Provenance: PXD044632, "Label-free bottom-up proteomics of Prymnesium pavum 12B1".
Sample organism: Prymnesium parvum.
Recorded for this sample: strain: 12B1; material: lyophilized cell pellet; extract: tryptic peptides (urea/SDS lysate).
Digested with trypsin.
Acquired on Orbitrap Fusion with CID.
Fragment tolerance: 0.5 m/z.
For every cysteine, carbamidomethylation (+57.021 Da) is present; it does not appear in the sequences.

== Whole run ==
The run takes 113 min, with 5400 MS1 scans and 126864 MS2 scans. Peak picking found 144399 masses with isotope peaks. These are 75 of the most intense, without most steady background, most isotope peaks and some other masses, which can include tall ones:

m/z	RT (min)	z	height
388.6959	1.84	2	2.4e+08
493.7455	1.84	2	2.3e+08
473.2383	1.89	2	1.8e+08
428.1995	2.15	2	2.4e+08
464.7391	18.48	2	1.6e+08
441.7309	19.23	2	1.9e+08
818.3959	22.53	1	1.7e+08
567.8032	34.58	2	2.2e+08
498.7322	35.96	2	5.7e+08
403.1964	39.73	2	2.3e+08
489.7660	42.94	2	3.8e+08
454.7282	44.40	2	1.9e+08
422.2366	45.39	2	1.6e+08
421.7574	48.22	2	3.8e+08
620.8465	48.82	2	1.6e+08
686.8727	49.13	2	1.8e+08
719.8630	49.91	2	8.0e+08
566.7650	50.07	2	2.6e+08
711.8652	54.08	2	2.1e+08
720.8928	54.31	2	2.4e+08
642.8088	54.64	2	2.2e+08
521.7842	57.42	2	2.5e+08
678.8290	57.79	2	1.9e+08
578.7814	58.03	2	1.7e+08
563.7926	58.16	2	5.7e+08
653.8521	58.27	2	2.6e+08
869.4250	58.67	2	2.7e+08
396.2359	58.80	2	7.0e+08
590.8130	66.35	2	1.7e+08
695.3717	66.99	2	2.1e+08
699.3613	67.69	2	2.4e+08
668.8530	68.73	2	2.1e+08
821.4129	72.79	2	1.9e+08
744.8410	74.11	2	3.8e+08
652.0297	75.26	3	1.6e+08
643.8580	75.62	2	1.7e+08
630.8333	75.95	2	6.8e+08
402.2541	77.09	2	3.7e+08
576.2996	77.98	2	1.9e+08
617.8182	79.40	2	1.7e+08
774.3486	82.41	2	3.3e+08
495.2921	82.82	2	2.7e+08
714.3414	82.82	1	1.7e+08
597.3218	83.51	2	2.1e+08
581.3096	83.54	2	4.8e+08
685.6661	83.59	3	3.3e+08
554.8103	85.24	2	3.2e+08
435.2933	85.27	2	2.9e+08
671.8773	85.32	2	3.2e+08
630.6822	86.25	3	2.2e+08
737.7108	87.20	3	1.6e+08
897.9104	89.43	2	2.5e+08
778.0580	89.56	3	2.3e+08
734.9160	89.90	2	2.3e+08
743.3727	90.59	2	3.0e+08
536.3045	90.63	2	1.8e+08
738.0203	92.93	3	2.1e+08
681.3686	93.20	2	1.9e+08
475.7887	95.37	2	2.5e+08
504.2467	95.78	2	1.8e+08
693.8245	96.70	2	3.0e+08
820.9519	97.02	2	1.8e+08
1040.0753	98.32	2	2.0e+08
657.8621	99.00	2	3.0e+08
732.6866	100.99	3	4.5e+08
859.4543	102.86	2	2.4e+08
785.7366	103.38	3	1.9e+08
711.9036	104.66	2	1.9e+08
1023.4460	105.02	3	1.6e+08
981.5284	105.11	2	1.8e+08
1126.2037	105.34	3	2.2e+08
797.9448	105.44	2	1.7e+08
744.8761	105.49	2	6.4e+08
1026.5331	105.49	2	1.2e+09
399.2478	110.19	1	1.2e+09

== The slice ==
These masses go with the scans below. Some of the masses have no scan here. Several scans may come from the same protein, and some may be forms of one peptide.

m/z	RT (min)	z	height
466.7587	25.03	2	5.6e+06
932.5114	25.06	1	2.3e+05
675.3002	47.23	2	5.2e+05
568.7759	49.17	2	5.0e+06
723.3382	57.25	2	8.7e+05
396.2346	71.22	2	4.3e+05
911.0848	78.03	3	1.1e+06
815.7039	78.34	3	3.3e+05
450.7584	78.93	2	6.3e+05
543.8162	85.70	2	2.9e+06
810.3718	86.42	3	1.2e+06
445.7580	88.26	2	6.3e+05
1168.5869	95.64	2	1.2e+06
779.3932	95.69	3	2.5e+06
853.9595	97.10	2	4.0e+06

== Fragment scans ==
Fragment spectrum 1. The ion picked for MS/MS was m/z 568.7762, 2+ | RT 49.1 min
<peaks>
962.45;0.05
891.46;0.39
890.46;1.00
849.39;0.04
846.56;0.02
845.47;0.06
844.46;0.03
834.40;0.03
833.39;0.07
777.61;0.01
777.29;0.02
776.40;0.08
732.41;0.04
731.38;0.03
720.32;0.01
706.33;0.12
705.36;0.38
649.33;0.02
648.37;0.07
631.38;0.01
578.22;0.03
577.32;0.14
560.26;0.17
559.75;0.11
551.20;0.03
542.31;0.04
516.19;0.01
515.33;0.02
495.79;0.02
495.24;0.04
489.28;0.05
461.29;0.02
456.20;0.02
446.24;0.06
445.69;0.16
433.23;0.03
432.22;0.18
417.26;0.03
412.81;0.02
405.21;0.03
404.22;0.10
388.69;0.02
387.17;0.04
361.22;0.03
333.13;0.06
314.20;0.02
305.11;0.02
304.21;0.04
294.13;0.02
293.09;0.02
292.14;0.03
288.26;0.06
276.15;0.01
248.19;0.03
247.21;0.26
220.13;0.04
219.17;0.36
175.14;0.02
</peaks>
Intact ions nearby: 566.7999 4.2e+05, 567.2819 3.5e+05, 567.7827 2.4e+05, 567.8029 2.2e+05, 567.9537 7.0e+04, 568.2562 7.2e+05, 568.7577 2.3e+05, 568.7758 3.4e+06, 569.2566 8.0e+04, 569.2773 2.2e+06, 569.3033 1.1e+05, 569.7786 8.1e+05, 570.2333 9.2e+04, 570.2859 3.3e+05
Suggested sequence: FVGGAGACELR
Match confidence: 99%
Ions assigned: y1 at 175.14 | a2 at 219.17 | b2 at 247.21 | y2 at 288.26 | b3 at 304.21 | a4 at 333.13 | b4 at 361.22 | a5 at 404.22 | y3 at 417.26 | b5 at 432.22 | b5 isotope at 433.23 | y9 2+ at 445.69 | a6 at 461.29 | b6 at 489.28 | y10 2+ at 495.24 | b7-H2O at 542.31 | precursor-H2O 2+ at 559.75 | y4 at 577.32 | y4 isotope at 578.22 | y5 at 648.37 | y5 isotope at 649.33 | y6 at 705.36 | y6 isotope at 706.33 | b8 at 720.32 | y7 at 776.40 | y7 isotope at 777.29 | y8 at 833.39 | y8 isotope at 834.40 | b9 at 849.39 | y9 at 890.46 | y9 isotope at 891.46 | b10 at 962.45

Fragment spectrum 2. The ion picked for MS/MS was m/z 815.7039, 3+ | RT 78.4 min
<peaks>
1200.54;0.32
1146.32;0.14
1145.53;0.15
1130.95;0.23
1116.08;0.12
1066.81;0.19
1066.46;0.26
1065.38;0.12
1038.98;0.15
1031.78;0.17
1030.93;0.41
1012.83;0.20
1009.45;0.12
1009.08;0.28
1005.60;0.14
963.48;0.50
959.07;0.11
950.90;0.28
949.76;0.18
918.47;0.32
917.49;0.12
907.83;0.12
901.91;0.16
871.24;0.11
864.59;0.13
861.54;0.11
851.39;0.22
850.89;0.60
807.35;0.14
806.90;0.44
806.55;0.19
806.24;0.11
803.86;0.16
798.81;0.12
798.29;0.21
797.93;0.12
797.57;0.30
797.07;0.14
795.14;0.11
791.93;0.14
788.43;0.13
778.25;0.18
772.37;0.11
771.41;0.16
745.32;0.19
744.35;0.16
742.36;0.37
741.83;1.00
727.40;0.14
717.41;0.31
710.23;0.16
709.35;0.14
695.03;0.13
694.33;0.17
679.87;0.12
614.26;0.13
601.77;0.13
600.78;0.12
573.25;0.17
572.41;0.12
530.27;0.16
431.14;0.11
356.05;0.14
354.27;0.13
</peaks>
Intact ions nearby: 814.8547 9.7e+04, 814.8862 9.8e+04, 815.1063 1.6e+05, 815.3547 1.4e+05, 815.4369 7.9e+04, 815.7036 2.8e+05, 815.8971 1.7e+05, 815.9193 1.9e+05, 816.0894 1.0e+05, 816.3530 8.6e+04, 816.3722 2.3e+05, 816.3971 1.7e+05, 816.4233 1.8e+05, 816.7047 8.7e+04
Suggested sequence: IAEACSIAM[Oxidation]PANPAHFNMDNVR
Match confidence: 90%
Ions assigned: b6-H2O or b12-H2O 2+ at 614.26 | b7-H2O at 727.40 | y13 2+ at 741.83 | b7 at 745.32 | b8-H2O at 798.29 | y15 2+ at 850.89 | y17 2+ at 950.90 | b9 at 963.48 | y18 2+ at 1030.93 | y19 2+ at 1066.46 | y20 2+ at 1130.95 | y10 at 1200.54

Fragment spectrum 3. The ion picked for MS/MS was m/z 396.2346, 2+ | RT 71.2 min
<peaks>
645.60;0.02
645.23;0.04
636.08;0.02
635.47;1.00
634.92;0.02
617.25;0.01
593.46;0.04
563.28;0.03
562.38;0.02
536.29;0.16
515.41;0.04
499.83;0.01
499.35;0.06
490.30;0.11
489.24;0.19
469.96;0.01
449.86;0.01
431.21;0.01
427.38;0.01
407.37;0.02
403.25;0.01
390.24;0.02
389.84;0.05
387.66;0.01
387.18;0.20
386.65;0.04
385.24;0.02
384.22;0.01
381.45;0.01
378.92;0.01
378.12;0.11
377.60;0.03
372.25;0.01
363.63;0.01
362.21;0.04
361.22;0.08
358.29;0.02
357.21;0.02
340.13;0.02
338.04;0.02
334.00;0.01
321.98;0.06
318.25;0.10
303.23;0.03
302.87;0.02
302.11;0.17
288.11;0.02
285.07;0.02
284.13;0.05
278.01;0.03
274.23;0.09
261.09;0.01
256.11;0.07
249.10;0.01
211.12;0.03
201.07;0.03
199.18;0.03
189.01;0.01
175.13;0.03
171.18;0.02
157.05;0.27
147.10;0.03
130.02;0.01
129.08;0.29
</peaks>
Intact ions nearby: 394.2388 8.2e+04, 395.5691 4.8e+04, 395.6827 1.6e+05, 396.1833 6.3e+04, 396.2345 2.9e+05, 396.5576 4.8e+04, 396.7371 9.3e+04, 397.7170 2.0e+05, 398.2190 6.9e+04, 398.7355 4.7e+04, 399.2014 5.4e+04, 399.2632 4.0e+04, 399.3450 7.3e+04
Suggested sequence: GVVEFLK
Match confidence: 40%
Ions assigned: a2 or y1-H2O at 129.08 | y1 at 147.10 | b2 at 157.05 | b3 at 256.11 | y5 2+ at 318.25 | precursor-H2O 2+ at 387.18 | y3-NH3 at 390.24 | y3 at 407.37 | y4 at 536.29 | y5 at 635.47 | b6 at 645.23

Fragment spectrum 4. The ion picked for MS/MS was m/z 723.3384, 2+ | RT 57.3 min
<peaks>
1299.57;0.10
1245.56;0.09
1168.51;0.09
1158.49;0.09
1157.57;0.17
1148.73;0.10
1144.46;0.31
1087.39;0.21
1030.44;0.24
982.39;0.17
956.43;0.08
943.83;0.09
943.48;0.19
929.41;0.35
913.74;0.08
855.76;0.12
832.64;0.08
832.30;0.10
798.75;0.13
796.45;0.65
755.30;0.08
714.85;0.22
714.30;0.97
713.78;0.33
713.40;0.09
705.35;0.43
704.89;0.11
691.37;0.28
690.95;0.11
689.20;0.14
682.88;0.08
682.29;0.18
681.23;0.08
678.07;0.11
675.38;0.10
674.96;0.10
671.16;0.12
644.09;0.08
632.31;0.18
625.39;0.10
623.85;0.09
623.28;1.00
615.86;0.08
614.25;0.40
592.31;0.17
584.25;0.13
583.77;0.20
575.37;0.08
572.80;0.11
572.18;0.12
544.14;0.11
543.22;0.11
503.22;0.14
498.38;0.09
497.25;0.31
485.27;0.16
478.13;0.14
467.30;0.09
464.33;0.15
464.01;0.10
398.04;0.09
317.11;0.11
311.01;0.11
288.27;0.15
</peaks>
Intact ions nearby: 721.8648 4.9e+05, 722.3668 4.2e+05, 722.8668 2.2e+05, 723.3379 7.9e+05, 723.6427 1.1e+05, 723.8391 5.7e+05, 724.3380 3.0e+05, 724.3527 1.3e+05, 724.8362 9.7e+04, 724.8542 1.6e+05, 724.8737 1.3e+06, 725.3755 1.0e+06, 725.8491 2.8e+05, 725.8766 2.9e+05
Suggested sequence: SLTGGSFGM[Oxidation]QGM[Oxidation]LK
Match confidence: 99%
Ions assigned: y4 at 464.33 | b6-H2O at 485.27 | b6 at 503.22 | y11 2+ at 572.80 | y5 at 592.31 | y12-H2O 2+ at 614.25 | y12 2+ at 623.28 | b7-H2O at 632.31 | precursor-H2O 2+ at 714.30 | y7 at 796.45 | y8 at 943.48 | b10 at 982.39 | y9 at 1030.44 | y10 at 1087.39 | y11 at 1144.46 | b12-H2O at 1168.51 | y12 at 1245.56 | b13 at 1299.57

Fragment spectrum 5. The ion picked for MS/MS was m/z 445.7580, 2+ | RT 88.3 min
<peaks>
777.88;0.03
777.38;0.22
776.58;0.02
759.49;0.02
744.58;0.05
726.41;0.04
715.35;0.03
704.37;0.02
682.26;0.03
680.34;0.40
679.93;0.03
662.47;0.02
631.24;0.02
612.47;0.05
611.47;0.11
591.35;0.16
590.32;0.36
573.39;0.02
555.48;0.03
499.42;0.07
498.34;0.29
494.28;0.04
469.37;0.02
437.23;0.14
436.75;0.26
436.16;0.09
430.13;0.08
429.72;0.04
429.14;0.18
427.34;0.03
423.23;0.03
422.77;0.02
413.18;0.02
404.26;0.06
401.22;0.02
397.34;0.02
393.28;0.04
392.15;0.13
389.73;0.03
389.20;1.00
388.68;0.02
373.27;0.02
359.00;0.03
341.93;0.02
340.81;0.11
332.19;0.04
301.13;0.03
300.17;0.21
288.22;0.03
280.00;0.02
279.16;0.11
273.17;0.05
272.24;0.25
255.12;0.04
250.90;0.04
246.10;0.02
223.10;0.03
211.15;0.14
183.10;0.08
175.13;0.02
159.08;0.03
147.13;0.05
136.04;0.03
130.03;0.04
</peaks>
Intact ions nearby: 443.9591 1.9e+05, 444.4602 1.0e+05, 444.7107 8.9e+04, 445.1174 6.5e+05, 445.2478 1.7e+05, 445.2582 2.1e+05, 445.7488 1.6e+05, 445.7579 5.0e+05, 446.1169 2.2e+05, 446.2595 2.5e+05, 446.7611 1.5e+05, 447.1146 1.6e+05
Suggested sequence: LPWTFVK
Match confidence: 99%
Ions assigned: y1 at 147.13 | immonium W at 159.08 | a2 at 183.10 | b2 at 211.15 | y2 at 246.10 | y5 2+ at 340.81 | y6 2+ at 389.20 | b3 at 397.34 | precursor-H2O 2+ at 436.75 | y4 at 494.28 | b4 at 498.34 | b4 isotope at 499.42 | y5-H2O at 662.47 | y5 at 680.34 | b6-H2O at 726.41 | b6 at 744.58 | y6-H2O at 759.49 | y6 at 777.38

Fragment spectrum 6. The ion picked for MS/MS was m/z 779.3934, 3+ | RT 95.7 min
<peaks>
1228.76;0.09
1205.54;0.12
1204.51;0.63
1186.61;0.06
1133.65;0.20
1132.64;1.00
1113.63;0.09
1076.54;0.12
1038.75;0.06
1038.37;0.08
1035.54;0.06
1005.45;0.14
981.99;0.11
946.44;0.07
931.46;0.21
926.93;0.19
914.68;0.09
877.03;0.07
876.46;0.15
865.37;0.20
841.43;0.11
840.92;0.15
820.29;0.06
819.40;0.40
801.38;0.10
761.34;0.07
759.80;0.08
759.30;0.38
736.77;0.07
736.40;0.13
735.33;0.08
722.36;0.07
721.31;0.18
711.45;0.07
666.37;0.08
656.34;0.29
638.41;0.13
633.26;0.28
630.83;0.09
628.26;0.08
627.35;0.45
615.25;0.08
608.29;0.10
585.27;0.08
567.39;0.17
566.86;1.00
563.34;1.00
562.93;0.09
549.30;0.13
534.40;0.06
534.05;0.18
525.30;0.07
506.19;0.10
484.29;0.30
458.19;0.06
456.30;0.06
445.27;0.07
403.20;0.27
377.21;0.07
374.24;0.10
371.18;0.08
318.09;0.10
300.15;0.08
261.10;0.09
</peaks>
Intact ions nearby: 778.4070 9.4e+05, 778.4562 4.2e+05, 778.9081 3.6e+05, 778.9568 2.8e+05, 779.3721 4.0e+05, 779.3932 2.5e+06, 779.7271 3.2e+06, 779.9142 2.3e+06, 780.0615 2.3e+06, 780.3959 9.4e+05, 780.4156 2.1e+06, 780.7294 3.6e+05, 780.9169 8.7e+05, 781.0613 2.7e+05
Suggested sequence: LADAITAYGEAQPGLEQYAINK
Match confidence: 99%
Ions assigned: y2 at 261.10 | b3 at 300.15 | b4 at 371.18 | y3 at 374.24 | y4 at 445.27 | a5 at 456.30 | b5 at 484.29 | y10 2+ at 566.86 | b6 at 585.27 | y5 at 608.29 | y11 2+ at 630.83 | b7-H2O at 638.41 | b7 at 656.34 | y12 2+ at 666.37 | y6 at 736.40 | y14 2+ at 759.30 | b8-H2O or b16 2+ at 801.38 | b8 at 819.40 | b8 isotope at 820.29 | y15 2+ at 840.92 | y7 at 865.37 | b9 or y16 2+ at 876.46 | y17 2+ at 926.93 | b18 2+ at 946.44 | b19 2+ at 981.99 | b10 at 1005.45 | y9 at 1035.54 | b20 2+ at 1038.37 | b11 or y20 2+ at 1076.54 | y10 at 1132.64 | y10 isotope at 1133.65 | b12-H2O at 1186.61 | b12 at 1204.51 | b12 isotope at 1205.54

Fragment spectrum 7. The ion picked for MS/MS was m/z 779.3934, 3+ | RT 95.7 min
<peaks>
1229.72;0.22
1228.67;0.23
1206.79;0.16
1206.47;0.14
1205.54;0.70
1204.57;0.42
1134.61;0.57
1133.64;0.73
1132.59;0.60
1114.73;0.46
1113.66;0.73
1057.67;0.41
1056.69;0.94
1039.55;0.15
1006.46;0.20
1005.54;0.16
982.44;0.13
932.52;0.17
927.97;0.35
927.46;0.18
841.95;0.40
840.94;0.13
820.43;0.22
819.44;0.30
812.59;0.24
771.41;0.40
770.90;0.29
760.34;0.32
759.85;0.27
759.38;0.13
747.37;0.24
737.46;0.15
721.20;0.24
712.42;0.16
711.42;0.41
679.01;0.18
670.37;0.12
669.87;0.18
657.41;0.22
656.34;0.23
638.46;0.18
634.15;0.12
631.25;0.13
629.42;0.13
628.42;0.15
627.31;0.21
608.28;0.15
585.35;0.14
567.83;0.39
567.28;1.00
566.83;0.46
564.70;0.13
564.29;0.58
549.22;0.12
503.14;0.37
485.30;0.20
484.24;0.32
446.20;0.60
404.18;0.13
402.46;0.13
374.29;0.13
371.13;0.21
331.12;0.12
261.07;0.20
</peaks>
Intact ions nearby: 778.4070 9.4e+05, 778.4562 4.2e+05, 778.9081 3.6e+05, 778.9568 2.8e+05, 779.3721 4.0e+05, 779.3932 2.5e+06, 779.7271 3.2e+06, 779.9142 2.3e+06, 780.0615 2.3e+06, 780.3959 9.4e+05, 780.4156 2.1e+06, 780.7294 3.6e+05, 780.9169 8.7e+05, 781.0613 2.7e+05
The same precursor as scan 6 and at about the same time. Recurring here: scan 6's b19 2+, y2, y3, y5, y10, y10 2+, y11 2+ and y15 2+.
Suggested sequence: LADAITAYGEAQPGLEQYAINK
Match confidence: 99%
Ions assigned: y2 at 261.07 | b4 at 371.13 | y3 at 374.29 | b5 at 484.24 | y10 2+ at 566.83 | b6 at 585.35 | y5 at 608.28 | y11 2+ at 631.25 | b7 at 656.34 | y14 2+ at 759.85 | b8 at 819.44 | y15 2+ at 840.94 | y17 2+ at 927.46 | b19 2+ at 982.44 | b10 at 1005.54 | y10 at 1132.59 | b12 at 1204.57

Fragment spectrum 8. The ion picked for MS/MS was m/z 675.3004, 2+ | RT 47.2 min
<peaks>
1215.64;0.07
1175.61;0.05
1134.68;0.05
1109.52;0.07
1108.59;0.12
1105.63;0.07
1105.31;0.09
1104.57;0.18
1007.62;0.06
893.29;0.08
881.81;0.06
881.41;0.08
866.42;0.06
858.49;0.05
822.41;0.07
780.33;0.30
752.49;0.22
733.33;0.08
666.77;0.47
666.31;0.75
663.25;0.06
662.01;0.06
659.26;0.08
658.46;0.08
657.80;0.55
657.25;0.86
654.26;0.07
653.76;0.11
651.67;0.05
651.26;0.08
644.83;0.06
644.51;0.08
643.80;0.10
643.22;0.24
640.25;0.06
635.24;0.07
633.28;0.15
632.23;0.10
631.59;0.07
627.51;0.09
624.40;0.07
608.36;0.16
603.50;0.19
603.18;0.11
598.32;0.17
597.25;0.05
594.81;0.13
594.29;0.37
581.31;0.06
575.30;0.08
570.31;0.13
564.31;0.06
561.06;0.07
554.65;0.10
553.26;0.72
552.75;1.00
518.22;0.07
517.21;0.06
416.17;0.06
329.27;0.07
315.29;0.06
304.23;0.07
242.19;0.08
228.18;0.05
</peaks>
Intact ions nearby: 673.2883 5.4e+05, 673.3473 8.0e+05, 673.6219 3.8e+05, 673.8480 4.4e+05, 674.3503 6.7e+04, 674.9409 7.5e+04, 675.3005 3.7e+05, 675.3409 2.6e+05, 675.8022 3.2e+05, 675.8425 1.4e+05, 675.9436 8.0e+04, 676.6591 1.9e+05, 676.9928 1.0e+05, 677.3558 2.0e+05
Suggested sequence: GSTPNIM[Oxidation]DDVER
Match confidence: 99%
Ions assigned: b3-H2O at 228.18 | y2 at 304.23 | a4 at 315.29 | y4 at 518.22 | y9 2+ at 552.75 | b6 at 570.31 | y10-H2O 2+ at 594.29 | y10 2+ at 603.50 | y5 at 633.28 | precursor-H2O 2+ at 666.31 | y6 at 780.33 | y7 at 893.29 | y8 at 1007.62 | y9 at 1104.57 | b11 at 1175.61

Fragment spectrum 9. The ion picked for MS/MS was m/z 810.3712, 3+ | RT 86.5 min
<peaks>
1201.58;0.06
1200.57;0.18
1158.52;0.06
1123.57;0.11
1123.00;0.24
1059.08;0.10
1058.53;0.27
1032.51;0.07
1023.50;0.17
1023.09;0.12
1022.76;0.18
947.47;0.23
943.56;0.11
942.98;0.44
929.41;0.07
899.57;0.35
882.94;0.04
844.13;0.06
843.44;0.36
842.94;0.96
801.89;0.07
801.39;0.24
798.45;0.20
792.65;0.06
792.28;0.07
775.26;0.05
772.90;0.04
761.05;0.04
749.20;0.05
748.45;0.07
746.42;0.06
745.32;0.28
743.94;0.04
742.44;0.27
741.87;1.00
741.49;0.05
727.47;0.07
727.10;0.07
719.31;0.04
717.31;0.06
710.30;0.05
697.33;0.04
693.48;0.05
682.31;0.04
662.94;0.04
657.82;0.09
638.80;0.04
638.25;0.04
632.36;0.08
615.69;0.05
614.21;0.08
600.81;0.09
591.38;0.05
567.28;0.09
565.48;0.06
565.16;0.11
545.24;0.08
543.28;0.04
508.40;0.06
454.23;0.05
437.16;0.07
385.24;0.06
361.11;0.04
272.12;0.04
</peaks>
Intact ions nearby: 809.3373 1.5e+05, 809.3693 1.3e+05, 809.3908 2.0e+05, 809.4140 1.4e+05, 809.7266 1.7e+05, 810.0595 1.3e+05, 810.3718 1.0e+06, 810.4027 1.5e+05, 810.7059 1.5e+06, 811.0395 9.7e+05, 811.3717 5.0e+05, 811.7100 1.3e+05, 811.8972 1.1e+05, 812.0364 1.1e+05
Compared with scan 2, this peptide measures about 16.00 Da lighter. Shared peaks include scan 2's b7, y10 and y13 2+. Moved by the same mass, divided by the ion's charge: that scan's b9 to 947.47, y15 2+ to 842.94, y17 2+ to 942.98, y18 2+ to 1022.76, y19 2+ to 1058.53.
Suggested sequence: IAEACSIAMPANPAHFNMDNVR
Match confidence: 99%
Ions assigned: b4 at 385.24 | b5 at 545.24 | y10 2+ at 600.81 | b6-H2O at 614.21 | b6 at 632.36 | y11 2+ at 657.82 | y12 2+ at 693.48 | y13 2+ at 741.87 | b7 at 745.32 | b7 isotope at 746.42 | y6 at 748.45 | b8-H2O or y14-H2O 2+ at 798.45 | y15 2+ at 842.94 | y16 2+ at 899.57 | b9-H2O at 929.41 | y17 2+ at 942.98 | b9 at 947.47 | y18 2+ at 1022.76 | y8 at 1032.51 | y19 2+ at 1058.53 | y20 2+ at 1123.00 | y21 2+ at 1158.52 | y10 at 1200.57 | y10 isotope at 1201.58

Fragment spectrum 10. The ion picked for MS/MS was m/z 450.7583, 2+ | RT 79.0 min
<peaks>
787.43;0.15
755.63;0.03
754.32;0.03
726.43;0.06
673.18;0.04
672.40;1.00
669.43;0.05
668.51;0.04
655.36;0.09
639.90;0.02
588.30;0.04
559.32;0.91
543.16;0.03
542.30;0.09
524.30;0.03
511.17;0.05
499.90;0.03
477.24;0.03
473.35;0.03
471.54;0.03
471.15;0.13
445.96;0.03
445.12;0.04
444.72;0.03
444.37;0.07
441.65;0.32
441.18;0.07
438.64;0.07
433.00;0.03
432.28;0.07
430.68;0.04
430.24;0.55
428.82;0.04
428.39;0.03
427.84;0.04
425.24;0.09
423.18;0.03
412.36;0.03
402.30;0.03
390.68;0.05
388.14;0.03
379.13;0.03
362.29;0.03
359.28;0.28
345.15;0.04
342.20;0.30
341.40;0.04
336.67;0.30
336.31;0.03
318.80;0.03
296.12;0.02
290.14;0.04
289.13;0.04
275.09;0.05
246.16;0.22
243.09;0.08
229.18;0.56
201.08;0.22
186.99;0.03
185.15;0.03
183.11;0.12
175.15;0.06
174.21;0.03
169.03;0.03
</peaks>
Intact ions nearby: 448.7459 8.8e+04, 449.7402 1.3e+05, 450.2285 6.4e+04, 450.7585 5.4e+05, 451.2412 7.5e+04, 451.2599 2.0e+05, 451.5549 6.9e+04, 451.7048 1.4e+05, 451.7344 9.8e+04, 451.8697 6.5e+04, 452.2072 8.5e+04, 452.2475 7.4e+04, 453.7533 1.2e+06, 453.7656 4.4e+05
Suggested sequence: LDIEALAR
Match confidence: 99%
Ions assigned: y1 at 175.15 | a2 at 201.08 | b2 at 229.18 | y2 at 246.16 | y6 2+ at 336.67 | b3 at 342.20 | y3 at 359.28 | y4 at 430.24 | precursor-H2O 2+ at 441.65 | b4 at 471.15 | b5-H2O at 524.30 | b5 at 542.30 | b5 isotope at 543.16 | y5 at 559.32 | b6 at 655.36 | y6 at 672.40 | b7 at 726.43 | y7 at 787.43

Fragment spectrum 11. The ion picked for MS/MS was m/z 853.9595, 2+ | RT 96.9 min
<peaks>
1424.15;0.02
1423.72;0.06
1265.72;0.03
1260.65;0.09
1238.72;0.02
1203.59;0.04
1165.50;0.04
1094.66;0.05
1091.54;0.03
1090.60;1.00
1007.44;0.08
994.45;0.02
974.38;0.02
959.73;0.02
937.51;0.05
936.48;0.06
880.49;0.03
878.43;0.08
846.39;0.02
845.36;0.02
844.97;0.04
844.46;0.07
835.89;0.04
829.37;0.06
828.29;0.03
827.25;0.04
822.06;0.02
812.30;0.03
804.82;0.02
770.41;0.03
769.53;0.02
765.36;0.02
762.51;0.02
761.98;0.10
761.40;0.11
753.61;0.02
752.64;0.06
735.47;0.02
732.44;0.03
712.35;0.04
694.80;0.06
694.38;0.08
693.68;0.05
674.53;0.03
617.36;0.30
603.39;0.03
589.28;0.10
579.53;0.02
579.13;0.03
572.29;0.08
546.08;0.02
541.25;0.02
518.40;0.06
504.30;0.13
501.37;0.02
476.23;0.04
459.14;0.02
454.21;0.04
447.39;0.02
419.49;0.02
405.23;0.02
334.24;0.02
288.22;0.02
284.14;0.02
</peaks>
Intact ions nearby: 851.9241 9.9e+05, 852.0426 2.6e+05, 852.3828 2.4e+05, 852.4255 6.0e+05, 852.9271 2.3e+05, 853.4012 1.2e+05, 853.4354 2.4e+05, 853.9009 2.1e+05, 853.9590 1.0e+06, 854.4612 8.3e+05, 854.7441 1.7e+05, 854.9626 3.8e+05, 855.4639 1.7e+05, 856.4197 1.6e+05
Suggested sequence: IAVYGIPLDSVTTETK
Match confidence: 99%
Ions assigned: b3 at 284.14 | b4 at 447.39 | a5 at 476.23 | b5 at 504.30 | a6 at 589.28 | b6 at 617.36 | y13 2+ at 712.35 | y14 2+ at 761.98 | y7 at 765.36 | precursor-H2O 2+ at 844.97 | y8 at 880.49 | y10 at 1090.60 | y10 isotope at 1091.54 | y11 at 1203.59 | y12 at 1260.65 | y13 at 1423.72

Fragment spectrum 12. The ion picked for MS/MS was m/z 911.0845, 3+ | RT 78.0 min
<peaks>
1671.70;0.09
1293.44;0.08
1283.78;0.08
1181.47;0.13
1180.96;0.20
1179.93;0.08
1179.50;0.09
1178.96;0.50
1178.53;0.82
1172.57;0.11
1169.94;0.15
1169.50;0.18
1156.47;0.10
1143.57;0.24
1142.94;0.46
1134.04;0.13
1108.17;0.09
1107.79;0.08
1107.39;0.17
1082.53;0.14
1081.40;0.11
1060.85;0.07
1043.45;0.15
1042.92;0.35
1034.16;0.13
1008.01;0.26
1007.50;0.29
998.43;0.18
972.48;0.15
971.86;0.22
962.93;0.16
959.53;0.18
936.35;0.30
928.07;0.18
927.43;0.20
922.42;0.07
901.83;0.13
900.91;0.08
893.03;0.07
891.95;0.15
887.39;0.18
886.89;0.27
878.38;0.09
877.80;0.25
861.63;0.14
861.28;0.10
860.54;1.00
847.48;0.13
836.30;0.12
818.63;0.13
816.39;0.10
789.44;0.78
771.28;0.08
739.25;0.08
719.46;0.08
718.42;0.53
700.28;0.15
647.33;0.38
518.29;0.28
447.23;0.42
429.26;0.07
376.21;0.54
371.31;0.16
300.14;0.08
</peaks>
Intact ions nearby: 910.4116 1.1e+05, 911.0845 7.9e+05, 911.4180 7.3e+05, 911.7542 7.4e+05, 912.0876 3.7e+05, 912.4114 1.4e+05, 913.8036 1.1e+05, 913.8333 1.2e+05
Suggested sequence: AEVAPLEDRDDEDSETVAAAEAATQK
Match confidence: 99%
Ions assigned: b3 at 300.14 | b4 at 371.31 | y3 at 376.21 | y4-H2O at 429.26 | y4 at 447.23 | y5 at 518.29 | y6 at 647.33 | y7-H2O at 700.28 | y7 at 718.42 | y8 at 789.44 | y16 2+ at 818.63 | b15 2+ at 836.30 | y9 at 860.54 | b16 2+ at 886.89 | b17-H2O 2+ at 927.43 | b17 2+ at 936.35 | y10 at 959.53 | b18-H2O 2+ at 962.93 | b18 2+ at 971.86 | b19-H2O 2+ at 998.43 | b19 2+ at 1007.50 | b20-H2O 2+ at 1034.16 | b20 2+ at 1042.92 | b21 2+ at 1107.39 | b22-H2O 2+ at 1134.04 | b22 2+ at 1142.94 | b23-H2O 2+ at 1169.50 | b23 2+ at 1178.53 | y22 2+ at 1180.96 | b25 2+ at 1293.44 | b15 at 1671.70

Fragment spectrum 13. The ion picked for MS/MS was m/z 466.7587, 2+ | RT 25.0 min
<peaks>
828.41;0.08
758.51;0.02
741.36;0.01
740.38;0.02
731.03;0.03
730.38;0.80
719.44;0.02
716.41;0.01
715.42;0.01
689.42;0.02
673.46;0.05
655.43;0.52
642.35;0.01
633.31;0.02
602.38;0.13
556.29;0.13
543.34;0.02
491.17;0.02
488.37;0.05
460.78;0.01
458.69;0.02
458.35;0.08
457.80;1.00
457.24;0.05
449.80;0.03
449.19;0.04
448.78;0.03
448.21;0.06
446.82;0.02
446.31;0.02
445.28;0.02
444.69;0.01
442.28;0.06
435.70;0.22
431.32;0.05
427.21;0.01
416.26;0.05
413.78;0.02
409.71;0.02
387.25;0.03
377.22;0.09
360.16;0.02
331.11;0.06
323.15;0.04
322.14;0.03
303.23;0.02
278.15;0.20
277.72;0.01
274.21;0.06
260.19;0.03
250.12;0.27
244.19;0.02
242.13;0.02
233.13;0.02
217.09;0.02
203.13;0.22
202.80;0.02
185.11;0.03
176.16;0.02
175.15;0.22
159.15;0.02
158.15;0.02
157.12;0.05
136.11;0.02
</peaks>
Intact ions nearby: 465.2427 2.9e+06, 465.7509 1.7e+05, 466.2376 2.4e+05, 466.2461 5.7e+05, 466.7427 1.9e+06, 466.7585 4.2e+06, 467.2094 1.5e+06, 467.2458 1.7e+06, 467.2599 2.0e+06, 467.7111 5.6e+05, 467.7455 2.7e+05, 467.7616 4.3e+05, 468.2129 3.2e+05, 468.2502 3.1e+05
Suggested sequence: TTGANTLVR
Match confidence: 99%
Ions assigned: y1-H2O at 157.12 | y1 or a2 at 175.15 | b2-H2O at 185.11 | b2 at 203.13 | b3-H2O at 242.13 | b3 at 260.19 | y2 at 274.21 | a4 at 303.23 | b4 at 331.11 | y3 at 387.25 | y8 2+ at 416.26 | precursor-H2O 2+ at 457.80 | y4 at 488.37 | y5 at 602.38 | y6-H2O at 655.43 | y6 at 673.46 | y7 at 730.38

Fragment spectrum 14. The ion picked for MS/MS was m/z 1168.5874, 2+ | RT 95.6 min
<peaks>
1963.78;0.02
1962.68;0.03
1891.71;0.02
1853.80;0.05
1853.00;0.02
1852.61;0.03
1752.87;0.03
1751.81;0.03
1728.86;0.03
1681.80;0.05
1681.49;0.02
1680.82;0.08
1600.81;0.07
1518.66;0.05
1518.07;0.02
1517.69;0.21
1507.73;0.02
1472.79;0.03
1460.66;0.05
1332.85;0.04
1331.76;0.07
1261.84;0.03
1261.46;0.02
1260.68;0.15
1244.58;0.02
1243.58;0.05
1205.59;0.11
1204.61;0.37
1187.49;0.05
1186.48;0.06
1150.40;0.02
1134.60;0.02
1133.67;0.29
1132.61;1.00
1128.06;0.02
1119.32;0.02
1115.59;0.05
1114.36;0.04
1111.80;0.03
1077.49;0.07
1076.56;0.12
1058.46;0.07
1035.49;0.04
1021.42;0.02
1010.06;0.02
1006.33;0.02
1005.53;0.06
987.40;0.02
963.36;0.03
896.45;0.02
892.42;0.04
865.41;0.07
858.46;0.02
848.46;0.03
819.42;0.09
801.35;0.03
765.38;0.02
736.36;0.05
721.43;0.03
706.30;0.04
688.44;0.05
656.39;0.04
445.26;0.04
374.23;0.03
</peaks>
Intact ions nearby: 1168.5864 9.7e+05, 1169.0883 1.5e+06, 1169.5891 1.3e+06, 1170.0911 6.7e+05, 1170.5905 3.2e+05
Same neutral mass as scan 6, at another charge and at about the same time. Shared peaks include scan 6's b10, b12, y3, y4, y6, y7, y9 and y10.
Suggested sequence: LADAITAYGEAQPGLEQYAINK
Match confidence: 99%
Ions assigned: y3 at 374.23 | y4 at 445.26 | b7 at 656.39 | y6 at 736.36 | b8-H2O at 801.35 | b8 at 819.42 | b9-H2O at 858.46 | y7 at 865.41 | b10-H2O at 987.40 | b10 at 1005.53 | b10 isotope at 1006.33 | y9 at 1035.49 | b11-H2O at 1058.46 | b11 at 1076.56 | b11 isotope at 1077.49 | y10-NH3 at 1115.59 | y10 at 1132.61 | y10 isotope at 1133.67 | b12 at 1204.61 | b12 isotope at 1205.59 | y11-NH3 at 1243.58 | y11-NH3 isotope at 1244.58 | y11 at 1260.68 | y12 at 1331.76 | y12 isotope at 1332.85 | y13 at 1460.66 | y14 at 1517.69 | b16 at 1600.81 | y15 at 1680.82 | b17 at 1728.86 | y16 at 1751.81 | y16 isotope at 1752.87 | y17 at 1853.00

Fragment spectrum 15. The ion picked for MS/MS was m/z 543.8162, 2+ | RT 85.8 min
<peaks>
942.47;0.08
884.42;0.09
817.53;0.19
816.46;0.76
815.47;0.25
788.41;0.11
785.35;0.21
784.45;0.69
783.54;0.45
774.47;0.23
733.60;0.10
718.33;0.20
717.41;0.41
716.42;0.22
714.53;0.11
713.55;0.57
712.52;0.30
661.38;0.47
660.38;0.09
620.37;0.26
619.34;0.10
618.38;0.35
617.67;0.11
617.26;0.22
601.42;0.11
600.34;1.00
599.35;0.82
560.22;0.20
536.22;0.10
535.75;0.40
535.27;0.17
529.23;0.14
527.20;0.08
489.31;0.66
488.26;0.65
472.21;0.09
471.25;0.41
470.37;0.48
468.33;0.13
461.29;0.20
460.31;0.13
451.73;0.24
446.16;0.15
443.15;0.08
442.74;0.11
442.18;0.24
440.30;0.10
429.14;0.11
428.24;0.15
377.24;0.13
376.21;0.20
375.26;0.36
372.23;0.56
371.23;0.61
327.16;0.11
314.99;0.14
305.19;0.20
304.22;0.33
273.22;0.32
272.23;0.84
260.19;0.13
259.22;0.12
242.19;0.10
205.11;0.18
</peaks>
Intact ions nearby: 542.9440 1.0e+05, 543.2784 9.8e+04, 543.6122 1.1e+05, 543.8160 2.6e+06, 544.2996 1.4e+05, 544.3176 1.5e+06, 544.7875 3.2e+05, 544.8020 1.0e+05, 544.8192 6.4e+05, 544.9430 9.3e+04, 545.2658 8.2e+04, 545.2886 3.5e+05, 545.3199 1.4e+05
Suggested sequence: FGVALEVVPR
Match confidence: 99%
Ions assigned: b2 at 205.11 | y2 at 272.23 | b3 at 304.22 | y3 at 371.23 | b4 at 375.26 | a5 at 460.31 | y4 at 470.37 | b5 at 488.26 | y5 at 599.35 | y6 at 712.52 | b7 at 716.42 | y7 at 783.54 | b8 at 815.47

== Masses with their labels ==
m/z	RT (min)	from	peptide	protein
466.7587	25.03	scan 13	TTGANTLVR	CCT-theta (A0AB34IKJ1)
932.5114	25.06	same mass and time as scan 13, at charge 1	TTGANTLVR	CCT-theta (A0AB34IKJ1)
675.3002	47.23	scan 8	GSTPNIM[Oxidation]DDVER	CCT-theta (A0AB34IKJ1)
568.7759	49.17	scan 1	FVGGAGACELR	CCT-theta (A0AB34IKJ1)
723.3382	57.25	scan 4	SLTGGSFGM[Oxidation]QGM[Oxidation]LK	CCT-theta (A0AB34IKJ1)
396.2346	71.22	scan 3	GVVEFLK (only a guess)	Lon N-terminal domain-containing protein (A0AB34KEL4), if the peptide is right
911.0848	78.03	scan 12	AEVAPLEDRDDEDSETVAAAEAATQK	Lon N-terminal domain-containing protein (A0AB34KEL4)
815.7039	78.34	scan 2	IAEACSIAM[Oxidation]PANPAHFNMDNVR	CCT-theta (A0AB34IKJ1)
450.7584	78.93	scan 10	LDIEALAR	Vacuolar protein 14 C-terminal Fig4-binding domain-containing protein (A0AB34K7Z3)
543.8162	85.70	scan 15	FGVALEVVPR	CCT-theta (A0AB34IKJ1)
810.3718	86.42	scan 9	IAEACSIAMPANPAHFNMDNVR	CCT-theta (A0AB34IKJ1)
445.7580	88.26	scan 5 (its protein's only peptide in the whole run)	LPWTFVK	MLO-like protein (A0AB34K8U5) (rests on one peptide)
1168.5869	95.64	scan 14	LADAITAYGEAQPGLEQYAINK	CCT-theta (A0AB34IKJ1)
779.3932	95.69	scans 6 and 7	LADAITAYGEAQPGLEQYAINK	CCT-theta (A0AB34IKJ1)
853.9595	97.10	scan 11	IAVYGIPLDSVTTETK	CCT-theta (A0AB34IKJ1)

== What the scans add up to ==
- Scans 1, 2, 4, 6, 7, 8, 9, 11, 13, 14 and 15: 8 peptides of CCT-theta (AB1Y20_011007, A0AB34IKJ1). These scans cover residues 6-19, 188-209, 245-260, 333-341, 385-396 and 414-456 of its 545 residues.